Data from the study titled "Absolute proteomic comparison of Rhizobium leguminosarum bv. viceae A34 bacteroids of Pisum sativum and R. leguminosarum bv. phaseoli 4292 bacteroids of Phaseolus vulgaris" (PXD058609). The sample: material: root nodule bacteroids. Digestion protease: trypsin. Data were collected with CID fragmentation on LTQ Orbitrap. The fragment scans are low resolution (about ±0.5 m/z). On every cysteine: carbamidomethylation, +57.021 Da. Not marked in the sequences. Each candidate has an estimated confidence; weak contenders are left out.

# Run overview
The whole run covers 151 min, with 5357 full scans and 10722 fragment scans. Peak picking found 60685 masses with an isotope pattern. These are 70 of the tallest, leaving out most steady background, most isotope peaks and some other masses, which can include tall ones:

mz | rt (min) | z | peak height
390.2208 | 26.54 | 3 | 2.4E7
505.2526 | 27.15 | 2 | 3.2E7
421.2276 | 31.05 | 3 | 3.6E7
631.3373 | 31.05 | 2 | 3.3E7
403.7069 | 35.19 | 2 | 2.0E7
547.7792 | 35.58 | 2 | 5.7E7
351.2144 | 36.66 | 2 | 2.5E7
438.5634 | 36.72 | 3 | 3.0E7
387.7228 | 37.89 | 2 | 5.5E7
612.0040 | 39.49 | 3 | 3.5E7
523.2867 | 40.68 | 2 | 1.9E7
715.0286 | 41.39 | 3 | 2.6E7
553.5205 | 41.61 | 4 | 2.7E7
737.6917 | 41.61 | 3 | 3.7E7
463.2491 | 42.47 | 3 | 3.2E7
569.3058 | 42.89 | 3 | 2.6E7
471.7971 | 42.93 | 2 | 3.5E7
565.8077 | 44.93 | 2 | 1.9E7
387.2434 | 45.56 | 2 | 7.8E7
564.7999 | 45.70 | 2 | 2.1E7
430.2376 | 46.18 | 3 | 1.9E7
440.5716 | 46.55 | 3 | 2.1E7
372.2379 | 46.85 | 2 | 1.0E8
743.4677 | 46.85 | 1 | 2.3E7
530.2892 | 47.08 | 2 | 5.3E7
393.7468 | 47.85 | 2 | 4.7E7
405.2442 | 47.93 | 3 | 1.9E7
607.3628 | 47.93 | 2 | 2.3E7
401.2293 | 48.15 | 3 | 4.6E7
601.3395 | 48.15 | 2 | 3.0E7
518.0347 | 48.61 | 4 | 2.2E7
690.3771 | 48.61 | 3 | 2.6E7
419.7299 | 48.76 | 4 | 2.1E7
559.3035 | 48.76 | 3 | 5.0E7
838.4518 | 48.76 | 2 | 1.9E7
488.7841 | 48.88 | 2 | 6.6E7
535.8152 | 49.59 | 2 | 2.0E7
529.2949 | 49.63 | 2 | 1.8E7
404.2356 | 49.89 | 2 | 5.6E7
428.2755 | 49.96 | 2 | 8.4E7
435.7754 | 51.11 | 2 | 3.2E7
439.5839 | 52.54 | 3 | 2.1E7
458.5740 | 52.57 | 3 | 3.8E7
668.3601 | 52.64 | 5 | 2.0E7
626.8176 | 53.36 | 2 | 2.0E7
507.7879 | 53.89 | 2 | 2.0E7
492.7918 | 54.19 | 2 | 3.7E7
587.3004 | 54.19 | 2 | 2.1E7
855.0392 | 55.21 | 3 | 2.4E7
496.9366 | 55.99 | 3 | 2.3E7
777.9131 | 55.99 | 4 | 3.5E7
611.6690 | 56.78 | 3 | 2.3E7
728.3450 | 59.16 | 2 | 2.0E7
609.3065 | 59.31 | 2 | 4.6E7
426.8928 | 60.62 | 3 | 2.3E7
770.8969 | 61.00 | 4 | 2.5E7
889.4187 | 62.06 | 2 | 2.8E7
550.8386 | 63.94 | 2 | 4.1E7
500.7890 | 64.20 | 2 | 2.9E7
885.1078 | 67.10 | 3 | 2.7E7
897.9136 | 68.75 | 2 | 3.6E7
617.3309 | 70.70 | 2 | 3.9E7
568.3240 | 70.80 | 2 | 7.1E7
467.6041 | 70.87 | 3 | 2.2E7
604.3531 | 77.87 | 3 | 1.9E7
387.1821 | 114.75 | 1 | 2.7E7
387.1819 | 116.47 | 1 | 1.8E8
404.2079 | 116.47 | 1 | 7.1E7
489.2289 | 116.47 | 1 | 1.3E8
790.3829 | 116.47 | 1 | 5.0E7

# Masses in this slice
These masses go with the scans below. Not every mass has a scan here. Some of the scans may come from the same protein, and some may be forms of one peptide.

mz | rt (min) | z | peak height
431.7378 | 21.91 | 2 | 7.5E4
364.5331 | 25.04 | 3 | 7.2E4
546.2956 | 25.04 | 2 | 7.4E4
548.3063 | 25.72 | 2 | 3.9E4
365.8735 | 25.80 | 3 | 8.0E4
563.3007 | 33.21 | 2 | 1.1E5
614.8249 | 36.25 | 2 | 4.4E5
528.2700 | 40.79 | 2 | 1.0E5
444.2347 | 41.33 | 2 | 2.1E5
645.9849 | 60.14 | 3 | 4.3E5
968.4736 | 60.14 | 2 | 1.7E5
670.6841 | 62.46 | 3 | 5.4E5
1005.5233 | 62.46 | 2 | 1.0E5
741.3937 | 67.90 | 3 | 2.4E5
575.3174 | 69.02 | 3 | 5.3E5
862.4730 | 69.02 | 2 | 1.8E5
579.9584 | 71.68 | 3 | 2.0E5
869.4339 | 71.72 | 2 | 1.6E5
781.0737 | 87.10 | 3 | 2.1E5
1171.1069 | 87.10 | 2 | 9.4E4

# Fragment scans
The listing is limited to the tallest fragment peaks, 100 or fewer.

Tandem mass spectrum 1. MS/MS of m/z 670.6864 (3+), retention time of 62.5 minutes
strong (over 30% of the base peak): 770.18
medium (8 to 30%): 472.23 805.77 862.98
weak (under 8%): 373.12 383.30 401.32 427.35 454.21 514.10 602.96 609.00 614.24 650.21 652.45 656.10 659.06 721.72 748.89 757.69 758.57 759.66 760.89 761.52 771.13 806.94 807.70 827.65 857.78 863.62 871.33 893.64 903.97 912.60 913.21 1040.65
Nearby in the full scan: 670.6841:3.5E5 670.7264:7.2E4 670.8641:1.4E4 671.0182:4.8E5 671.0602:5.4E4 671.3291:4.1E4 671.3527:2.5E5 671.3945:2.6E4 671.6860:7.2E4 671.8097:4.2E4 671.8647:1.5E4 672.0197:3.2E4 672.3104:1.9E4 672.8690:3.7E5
Possible sequences:
- ADVDAPSGSEGMPGIIIPRK, 90%
From: Beta sliding clamp (DLJ82_3308, A0A2Z4YHI3)
Assigned peaks: 770.18 y15++; 862.98 y17++; 805.77 y16++ or b17++; 472.23 b5; 609.00 y18+++; 912.60 y18++; 454.21 b5-H2O

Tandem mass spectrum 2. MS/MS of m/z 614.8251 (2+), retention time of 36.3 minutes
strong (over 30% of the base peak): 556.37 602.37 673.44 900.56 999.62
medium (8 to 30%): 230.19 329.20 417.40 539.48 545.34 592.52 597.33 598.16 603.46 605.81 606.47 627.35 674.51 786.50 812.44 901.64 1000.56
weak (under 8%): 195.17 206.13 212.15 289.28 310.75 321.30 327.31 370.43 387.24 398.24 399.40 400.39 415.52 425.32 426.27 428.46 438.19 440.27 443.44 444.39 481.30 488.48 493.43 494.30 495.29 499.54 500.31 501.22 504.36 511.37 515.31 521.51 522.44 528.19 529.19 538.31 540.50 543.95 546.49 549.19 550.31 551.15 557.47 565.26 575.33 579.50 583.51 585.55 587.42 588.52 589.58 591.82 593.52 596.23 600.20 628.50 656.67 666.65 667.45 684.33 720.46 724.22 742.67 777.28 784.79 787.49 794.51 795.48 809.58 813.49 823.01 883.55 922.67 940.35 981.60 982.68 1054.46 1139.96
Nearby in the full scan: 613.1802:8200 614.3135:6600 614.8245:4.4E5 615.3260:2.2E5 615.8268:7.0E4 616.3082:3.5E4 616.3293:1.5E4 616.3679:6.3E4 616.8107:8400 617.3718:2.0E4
Possible sequences:
- TQVNIAGGAQNR, 99%
From: ATPase (GUK36_20245, A0A444IFG9)
Assigned peaks: 673.44 y7; 602.37 y6; 900.56 y9; 999.62 y10; 556.37 b5; 539.48 b5-NH3; 674.51 y7 M+1; 786.50 y8; 603.46 y6 M+1; 545.34 y5; 1000.56 y10 M+1; 901.64 y9 M+1; 230.19 b2; 812.44 b9; 329.20 b3; 605.81 p-H2O++; 417.40 y3; 627.35 b6; 538.31 b5-H2O; 443.44 b4; 557.47 b5 M+1; 500.31 y10++; 628.50 b6 M+1; 787.49 y8 M+1; 795.48 b9-NH3; 540.50 b5-NH3 M+1; 794.51 b9-H2O; 546.49 y5 M+1; 289.28 y2; 883.55 y9-NH3; 426.27 b4-NH3; 425.32 b4-H2O; 444.39 b4 M+1; 813.49 b9 M+1

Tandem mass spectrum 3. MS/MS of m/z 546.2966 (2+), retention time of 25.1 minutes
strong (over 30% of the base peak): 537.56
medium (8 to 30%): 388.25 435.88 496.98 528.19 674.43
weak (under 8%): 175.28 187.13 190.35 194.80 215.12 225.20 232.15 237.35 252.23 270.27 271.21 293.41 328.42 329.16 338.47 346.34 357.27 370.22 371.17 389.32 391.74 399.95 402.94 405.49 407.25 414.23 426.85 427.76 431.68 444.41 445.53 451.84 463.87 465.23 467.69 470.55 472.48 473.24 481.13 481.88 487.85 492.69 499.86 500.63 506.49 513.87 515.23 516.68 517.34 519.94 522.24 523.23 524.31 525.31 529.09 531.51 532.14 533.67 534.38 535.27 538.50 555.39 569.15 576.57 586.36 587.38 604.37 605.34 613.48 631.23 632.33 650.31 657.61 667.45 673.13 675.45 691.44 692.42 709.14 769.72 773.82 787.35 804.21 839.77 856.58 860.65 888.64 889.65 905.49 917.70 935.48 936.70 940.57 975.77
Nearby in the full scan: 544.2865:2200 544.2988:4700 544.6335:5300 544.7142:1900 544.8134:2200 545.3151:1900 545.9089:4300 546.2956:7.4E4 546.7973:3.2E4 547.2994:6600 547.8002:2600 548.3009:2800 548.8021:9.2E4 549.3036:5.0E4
Possible sequences:
- VSTISSERGR, 99%
From: Beta sliding clamp (DLJ82_3308, A0A2Z4YHI3)
Assigned peaks: 537.56 p-H2O++; 674.43 y6-NH3; 388.25 y3; 496.98 y9++; 232.15 y2; 270.27 b3-H2O; 675.45 y6-NH3 M+1; 371.17 y3-NH3; 691.44 y6; 389.32 y3 M+1; 370.22 y3-H2O; 187.13 b2; 215.12 y2-NH3; 586.36 y5-H2O; 604.37 y5

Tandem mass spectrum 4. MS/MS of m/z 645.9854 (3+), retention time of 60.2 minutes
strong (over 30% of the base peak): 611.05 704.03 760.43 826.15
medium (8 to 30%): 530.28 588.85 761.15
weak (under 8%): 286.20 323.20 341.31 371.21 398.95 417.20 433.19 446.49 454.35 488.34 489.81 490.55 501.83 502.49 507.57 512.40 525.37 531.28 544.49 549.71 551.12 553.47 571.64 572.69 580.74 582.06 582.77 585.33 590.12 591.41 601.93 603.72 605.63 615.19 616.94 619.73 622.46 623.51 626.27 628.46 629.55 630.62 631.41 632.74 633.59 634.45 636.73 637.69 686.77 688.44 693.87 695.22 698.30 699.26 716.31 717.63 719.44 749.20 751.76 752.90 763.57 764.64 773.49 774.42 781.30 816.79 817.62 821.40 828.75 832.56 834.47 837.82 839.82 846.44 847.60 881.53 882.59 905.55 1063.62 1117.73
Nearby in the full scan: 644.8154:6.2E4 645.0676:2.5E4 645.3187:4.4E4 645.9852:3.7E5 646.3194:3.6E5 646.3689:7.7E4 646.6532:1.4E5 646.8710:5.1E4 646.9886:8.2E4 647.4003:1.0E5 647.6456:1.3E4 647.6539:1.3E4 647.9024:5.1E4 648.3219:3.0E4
Possible sequences:
- GDIMIDAGNANFRDTVAR, 99%
From: NADP-dependent phosphogluconate dehydrogenase (gndA, A0ACD5FBE3)
Assigned peaks: 704.03 y13++; 826.15 y15++; 760.43 y14++; 611.05 y11++; 588.85 y16+++; 530.28 b5; 716.31 b7; 417.20 b4; 286.20 b3; 525.37 y9++; 489.81 y8++; 882.59 y16++; 698.30 b7-H2O; 531.28 b5 M+1; 699.26 b7-H2O M+1

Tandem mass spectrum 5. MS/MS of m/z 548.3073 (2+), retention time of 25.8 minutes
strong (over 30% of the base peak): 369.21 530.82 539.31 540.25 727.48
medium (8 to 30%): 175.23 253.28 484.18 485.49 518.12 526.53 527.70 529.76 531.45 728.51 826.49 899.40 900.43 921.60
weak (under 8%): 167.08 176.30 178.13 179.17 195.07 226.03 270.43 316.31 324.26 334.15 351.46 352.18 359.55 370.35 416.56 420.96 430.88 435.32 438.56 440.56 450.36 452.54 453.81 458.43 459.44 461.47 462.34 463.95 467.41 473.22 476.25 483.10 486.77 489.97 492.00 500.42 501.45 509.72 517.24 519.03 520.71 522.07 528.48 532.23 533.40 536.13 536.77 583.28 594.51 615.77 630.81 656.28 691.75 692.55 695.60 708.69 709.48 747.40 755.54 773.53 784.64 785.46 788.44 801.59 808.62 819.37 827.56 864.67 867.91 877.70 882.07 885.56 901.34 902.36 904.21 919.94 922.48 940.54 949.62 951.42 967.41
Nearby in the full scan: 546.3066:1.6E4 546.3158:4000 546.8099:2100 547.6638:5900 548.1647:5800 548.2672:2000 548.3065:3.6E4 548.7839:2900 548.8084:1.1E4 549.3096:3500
Possible sequences:
- LRAVATDGHR, 85%
- IRAVATDGHR, 15%
From: Beta sliding clamp (DLJ82_3308, A0A2Z4YHI3)
Assigned peaks (top candidate): 539.31 p-H2O++; 727.48 b7; 369.21 y3; 728.51 b7 M+1; 826.49 y8; 175.23 y1; 921.60 b9; 484.18 y4; 253.28 b2-NH3; 370.35 y3 M+1; 656.28 y6; 324.26 b3-NH3; 827.56 y8 M+1; 922.48 b9 M+1; 594.51 b6-H2O

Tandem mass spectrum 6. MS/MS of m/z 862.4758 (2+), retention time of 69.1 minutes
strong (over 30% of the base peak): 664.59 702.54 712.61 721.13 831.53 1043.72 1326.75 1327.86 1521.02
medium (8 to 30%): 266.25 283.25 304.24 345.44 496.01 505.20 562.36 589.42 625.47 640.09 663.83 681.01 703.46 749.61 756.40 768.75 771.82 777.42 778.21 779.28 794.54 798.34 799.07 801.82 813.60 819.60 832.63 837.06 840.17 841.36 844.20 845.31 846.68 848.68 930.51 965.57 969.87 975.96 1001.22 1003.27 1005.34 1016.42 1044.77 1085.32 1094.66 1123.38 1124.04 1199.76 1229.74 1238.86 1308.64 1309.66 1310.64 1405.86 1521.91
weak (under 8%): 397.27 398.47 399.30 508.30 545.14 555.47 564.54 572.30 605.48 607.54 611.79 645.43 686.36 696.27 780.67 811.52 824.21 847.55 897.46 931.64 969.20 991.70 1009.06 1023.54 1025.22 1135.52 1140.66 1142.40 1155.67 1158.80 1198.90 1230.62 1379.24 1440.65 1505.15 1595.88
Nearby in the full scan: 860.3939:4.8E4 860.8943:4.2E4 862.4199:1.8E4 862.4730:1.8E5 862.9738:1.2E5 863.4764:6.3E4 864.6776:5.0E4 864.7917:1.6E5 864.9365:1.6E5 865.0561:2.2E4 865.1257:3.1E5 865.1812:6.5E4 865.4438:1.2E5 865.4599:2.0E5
Possible sequences:
- LGLNPGELVELNRDGK, 99%
From: Lactoylglutathione lyase (A4U53_11530, A0A179C1D1)
Assigned peaks: 1326.75 y12; 831.53 y7; 721.13 y13++; 1327.86 y12 M+1; 1521.02 b14; 702.54 y6; 1043.72 y9; 1521.91 b14 M+1; 813.60 y7-H2O; 589.42 y5; 930.51 y8; 832.63 y7 M+1; 1405.86 b13; 1044.77 y9 M+1; 777.42 b8-NH3 or y14++; 703.46 y6 M+1; 794.54 b8; 1229.74 y11; 266.25 b3-H2O; 398.47 b4; 572.30 y5-NH3; 931.64 y8 M+1; 1155.67 y10-NH3; 1230.62 y11 M+1

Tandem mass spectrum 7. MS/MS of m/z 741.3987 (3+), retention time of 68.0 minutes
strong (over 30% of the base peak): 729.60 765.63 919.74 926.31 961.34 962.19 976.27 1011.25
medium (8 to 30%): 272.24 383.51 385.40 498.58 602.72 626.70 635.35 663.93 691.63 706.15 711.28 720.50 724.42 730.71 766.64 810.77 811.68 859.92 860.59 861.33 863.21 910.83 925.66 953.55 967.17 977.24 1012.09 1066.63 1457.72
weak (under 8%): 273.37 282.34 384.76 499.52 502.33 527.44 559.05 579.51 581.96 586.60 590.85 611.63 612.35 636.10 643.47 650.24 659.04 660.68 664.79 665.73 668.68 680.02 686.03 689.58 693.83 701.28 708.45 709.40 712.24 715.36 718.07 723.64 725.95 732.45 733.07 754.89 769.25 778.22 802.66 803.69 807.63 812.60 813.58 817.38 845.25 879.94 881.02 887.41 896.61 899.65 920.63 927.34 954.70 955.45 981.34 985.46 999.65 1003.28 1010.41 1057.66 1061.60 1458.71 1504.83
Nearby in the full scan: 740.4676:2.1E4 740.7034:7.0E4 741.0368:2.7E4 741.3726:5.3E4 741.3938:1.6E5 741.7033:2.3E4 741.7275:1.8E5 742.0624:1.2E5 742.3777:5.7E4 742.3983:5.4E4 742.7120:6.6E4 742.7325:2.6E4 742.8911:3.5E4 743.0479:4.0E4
Possible sequences:
- LARADVDAPSGSEGMPGIIIPR, 90%
From: Beta sliding clamp (DLJ82_3308, A0A2Z4YHI3)
Assigned peaks: 729.60 b15++; 765.63 y7; 976.27 b20++; 919.74 b19++; 766.64 y7 M+1; 863.21 b18++; 720.50 b15-H2O++; 383.51 y7++; 706.15 y14++; 663.93 b14++; 953.55 y9; 272.24 y2; 967.17 b20-H2O++; 724.42 b7-NH3; 635.35 b13++; 1457.72 b15; 498.58 y4; 910.83 b19-H2O++; 385.40 y3; 954.70 y9 M+1; 668.68 y6; 611.63 y5; 896.61 y8; 1458.71 b15 M+1

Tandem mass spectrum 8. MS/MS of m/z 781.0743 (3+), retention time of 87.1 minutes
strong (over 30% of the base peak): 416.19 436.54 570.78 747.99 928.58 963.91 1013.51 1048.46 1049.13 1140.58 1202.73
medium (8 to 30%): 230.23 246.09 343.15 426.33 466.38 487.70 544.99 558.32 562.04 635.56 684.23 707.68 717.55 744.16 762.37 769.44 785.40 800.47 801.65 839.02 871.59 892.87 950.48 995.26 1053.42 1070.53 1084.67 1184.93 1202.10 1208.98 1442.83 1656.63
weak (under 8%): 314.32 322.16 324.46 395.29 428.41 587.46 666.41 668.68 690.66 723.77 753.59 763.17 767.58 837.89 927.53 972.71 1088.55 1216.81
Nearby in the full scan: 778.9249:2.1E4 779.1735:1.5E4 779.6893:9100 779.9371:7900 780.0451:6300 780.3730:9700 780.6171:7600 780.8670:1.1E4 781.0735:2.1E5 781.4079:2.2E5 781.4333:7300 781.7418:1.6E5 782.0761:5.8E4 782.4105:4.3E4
Possible sequences:
- WSAIEAQNMGIPATAIEAAVAAR, 90%
From: NADP-dependent phosphogluconate dehydrogenase (gndA, A0ACD5FBE3)
Assigned peaks: 1048.46 b21++; 963.91 b19++; 1013.51 b20++; 416.19 y4; 570.78 y12++; 1140.58 y12; 436.54 y9++; 246.09 y2; 871.59 y9; 892.87 b17++; 762.37 b15-H2O++; 1070.53 b10-H2O; 558.32 y6; 800.47 y8; 769.44 y16-H2O++ or b7-NH3; 1088.55 b10; 972.71 y10

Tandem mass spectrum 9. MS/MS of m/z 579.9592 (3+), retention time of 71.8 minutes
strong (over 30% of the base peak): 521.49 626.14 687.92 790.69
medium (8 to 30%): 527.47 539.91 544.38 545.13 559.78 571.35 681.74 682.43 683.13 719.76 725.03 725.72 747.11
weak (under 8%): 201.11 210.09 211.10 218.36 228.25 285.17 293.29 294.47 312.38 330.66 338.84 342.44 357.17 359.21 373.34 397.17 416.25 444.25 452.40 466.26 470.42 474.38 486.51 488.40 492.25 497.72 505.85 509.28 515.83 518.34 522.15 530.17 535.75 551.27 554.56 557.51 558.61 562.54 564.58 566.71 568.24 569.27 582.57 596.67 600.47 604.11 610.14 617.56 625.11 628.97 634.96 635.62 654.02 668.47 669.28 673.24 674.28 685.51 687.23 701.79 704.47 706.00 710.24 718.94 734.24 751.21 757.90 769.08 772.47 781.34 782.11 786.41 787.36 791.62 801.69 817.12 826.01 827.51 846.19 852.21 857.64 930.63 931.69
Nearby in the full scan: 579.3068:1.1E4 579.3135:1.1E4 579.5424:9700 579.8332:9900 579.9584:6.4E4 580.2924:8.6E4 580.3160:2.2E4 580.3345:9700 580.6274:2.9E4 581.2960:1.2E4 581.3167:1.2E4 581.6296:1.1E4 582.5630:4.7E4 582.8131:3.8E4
Possible sequences:
- SASEISGIFGEWNKGR, 95%
From: NADP-dependent phosphogluconate dehydrogenase (gndA, A0ACD5FBE3)
Assigned peaks: 790.69 y14++; 521.49 y14-H2O+++; 626.14 y11++; 747.11 y13++; 682.43 y12++; 539.91 b11++; 527.47 y14+++; 357.17 b4-H2O

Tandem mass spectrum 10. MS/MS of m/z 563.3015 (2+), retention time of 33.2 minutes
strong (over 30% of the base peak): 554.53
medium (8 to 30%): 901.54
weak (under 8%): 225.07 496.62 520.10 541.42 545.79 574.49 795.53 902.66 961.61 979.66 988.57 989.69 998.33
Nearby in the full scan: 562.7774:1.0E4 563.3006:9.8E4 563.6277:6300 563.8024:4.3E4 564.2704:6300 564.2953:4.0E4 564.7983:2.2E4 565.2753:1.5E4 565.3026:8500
Possible sequences:
- HSPTESGVLAK, 99%
From: 23S rRNA (Guanosine(2251)-2'-O)-methyltransferase RlmB (A4A59_35325, A0A154IRN5)
Assigned peaks: 554.53 p-H2O++; 901.54 y9; 225.07 b2; 902.66 y9 M+1; 979.66 b10; 795.53 b8

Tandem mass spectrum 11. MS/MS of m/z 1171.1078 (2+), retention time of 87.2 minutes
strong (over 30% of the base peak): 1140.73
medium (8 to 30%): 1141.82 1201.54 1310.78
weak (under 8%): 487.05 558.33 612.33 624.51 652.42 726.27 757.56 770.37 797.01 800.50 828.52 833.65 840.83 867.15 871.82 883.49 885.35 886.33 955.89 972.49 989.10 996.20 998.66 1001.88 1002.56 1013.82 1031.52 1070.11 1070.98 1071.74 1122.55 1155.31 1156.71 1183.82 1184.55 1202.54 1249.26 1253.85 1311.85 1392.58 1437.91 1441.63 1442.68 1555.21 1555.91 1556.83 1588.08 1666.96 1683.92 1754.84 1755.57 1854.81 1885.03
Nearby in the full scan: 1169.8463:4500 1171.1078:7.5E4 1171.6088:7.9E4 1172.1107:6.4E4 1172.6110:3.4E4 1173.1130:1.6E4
The same neutral mass as scan 8, at another charge and at about the same time. Recurring here: that scan's y6, y8, y9 and y12.
Possible sequences:
- WSAIEAQNMGIPATAIEAAVAAR, 99%
From: NADP-dependent phosphogluconate dehydrogenase (gndA, A0ACD5FBE3)
Assigned peaks: 1140.73 y12; 1141.82 y12 M+1; 1310.78 y14; 1201.54 b11; 1555.91 y16; 1253.85 y13; 1441.63 y15; 1031.52 b9; 800.50 y8; 558.33 y6; 1184.55 b11-NH3; 1311.85 y14 M+1; 1183.82 b11-H2O; 1683.92 y17; 871.82 y9; 1754.84 y18; 1202.54 b11 M+1; 1442.68 y15 M+1; 1556.83 y16 M+1

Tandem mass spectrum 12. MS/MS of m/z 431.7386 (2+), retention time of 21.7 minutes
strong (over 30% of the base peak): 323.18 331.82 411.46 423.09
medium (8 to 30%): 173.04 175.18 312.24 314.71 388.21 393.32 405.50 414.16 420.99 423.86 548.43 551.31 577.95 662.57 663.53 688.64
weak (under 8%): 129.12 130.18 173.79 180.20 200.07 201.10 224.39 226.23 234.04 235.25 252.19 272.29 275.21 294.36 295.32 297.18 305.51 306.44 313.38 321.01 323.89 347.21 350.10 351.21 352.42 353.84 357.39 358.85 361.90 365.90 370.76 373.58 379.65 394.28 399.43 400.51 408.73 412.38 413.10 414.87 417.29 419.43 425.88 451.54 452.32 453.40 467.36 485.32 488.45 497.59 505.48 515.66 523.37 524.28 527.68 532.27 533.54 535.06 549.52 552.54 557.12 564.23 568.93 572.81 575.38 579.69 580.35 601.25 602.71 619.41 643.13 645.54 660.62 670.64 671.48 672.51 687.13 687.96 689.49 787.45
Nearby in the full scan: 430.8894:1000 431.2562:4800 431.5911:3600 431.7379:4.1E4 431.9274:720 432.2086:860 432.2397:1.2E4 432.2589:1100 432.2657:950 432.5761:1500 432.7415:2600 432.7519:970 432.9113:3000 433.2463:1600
Possible sequences:
- SLNHVHR, 90%
From: Beta sliding clamp (DLJ82_3308, A0A2Z4YHI3)
Assigned peaks: 423.09 p-H2O++; 331.82 y5++; 411.46 y3; 662.57 y5; 551.31 b5; 312.24 y2; 548.43 y4; 175.18 y1; 688.64 b6; 393.32 y3-H2O; 663.53 y5 M+1; 388.21 y6++; 173.04 a2; 452.32 b4; 689.49 b6 M+1; 549.52 y4 M+1; 412.38 y3 M+1; 297.18 b3-H2O; 671.48 b6-NH3; 201.10 b2; 453.40 b4 M+1

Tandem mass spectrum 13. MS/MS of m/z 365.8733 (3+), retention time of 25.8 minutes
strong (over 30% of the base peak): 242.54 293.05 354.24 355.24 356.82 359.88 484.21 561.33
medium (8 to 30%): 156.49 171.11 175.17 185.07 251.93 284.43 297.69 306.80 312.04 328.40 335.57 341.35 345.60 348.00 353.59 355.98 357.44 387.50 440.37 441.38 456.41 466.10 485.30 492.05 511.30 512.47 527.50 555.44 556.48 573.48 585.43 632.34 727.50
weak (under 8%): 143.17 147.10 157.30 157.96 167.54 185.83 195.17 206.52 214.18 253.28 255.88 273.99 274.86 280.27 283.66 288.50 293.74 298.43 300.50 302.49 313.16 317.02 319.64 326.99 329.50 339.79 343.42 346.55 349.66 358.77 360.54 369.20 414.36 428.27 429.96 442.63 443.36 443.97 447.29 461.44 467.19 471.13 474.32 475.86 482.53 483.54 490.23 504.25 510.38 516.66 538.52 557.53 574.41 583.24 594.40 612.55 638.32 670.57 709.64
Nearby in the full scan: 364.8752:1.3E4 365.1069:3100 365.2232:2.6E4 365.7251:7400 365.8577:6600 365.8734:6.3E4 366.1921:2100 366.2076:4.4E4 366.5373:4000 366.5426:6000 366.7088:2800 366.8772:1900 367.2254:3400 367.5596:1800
Same neutral mass as scan 5, at another charge and at about the same time. Shared peaks include that scan's b7, y1 and y4.
Possible sequences:
- LRAVATDGHR, 85%
- IRAVATDGHR, 15%
From: Beta sliding clamp (DLJ82_3308, A0A2Z4YHI3)
Assigned peaks (top candidate): 359.88 p-H2O+++; 484.21 y4; 293.05 y5++; 511.30 b5; 175.17 y1; 440.37 b4; 171.11 b3++; 585.43 y5; 512.47 b5 M+1; 727.50 b7; 492.05 y9++; 341.35 b3; 312.04 y2; 306.80 b6++; 485.30 y4 M+1; 612.55 b6

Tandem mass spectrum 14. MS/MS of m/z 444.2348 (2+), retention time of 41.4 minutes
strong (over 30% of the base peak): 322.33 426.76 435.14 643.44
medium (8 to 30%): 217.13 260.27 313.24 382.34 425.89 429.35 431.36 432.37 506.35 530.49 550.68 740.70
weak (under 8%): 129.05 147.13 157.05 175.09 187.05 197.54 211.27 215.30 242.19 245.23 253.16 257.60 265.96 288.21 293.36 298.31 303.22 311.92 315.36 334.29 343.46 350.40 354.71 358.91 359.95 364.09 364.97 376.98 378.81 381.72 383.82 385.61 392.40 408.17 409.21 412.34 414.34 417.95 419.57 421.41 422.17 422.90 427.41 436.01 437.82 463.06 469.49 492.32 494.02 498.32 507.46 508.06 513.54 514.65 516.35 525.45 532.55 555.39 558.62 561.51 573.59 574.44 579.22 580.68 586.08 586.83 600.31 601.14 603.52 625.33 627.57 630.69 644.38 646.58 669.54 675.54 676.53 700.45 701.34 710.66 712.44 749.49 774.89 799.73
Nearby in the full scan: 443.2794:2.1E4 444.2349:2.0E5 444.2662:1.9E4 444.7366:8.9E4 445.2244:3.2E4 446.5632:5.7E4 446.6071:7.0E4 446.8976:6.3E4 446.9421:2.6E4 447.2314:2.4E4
Possible sequences:
- MIHSMIR, 90%
From: Lactoylglutathione lyase (A4U53_11530, A0A179C1D1)
Assigned peaks: 322.33 y5++; 643.44 y5; 435.14 p-H2O++; 506.35 y4; 313.24 y5-H2O++; 217.13 a2; 382.34 b3; 245.23 b2; 507.46 y4 M+1; 600.31 b5; 288.21 y2; 644.38 y5 M+1

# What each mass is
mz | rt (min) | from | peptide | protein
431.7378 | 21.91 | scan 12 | SLNHVHR | Beta sliding clamp (A0A2Z4YHI3)
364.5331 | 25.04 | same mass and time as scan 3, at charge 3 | VSTISSERGR | Beta sliding clamp (A0A2Z4YHI3)
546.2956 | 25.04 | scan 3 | VSTISSERGR | Beta sliding clamp (A0A2Z4YHI3)
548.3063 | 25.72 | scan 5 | LRAVATDGHR | Beta sliding clamp (A0A2Z4YHI3)
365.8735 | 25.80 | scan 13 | LRAVATDGHR | Beta sliding clamp (A0A2Z4YHI3)
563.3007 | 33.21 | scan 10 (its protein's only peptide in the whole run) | HSPTESGVLAK | 23S rRNA (Guanosine(2251)-2'-O)-methyltransferase RlmB (A0A154IRN5) (rests on one peptide)
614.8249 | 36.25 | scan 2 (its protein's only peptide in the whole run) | TQVNIAGGAQNR | ATPase (A0A444IFG9) (rests on one peptide)
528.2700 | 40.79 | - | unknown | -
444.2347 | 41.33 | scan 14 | MIHSMIR | Lactoylglutathione lyase (A0A179C1D1)
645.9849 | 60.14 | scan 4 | GDIMIDAGNANFRDTVAR | gndA
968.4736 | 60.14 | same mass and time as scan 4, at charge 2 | GDIMIDAGNANFRDTVAR | gndA
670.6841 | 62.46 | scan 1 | ADVDAPSGSEGMPGIIIPRK | Beta sliding clamp (A0A2Z4YHI3)
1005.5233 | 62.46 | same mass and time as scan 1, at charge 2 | ADVDAPSGSEGMPGIIIPRK | Beta sliding clamp (A0A2Z4YHI3)
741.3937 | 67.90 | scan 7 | LARADVDAPSGSEGMPGIIIPR | Beta sliding clamp (A0A2Z4YHI3)
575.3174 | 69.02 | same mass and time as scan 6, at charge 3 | LGLNPGELVELNRDGK | Lactoylglutathione lyase (A0A179C1D1)
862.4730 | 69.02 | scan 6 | LGLNPGELVELNRDGK | Lactoylglutathione lyase (A0A179C1D1)
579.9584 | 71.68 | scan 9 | SASEISGIFGEWNKGR | gndA
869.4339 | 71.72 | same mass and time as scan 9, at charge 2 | SASEISGIFGEWNKGR | gndA
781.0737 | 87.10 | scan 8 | WSAIEAQNMGIPATAIEAAVAAR | gndA
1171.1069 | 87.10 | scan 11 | WSAIEAQNMGIPATAIEAAVAAR | gndA

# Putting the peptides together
- Scans 1, 3, 5, 7, 12 and 13: 5 peptides of Beta sliding clamp (DLJ82_3308, A0A2Z4YHI3). These scans cover residues 13-19, 172-204 and 276-285 of its 372 residues.
- Scans 4, 8, 9 and 11: 3 peptides of NADP-dependent phosphogluconate dehydrogenase (gndA, A0ACD5FBE3). These scans cover residues 103-120, 219-234 and 274-296 of its 483 residues.
- Scans 6 and 14: 2 peptides of Lactoylglutathione lyase (A4U53_11530, A0A179C1D1). These scans cover residues 4-10 and 90-105 of its 131 residues.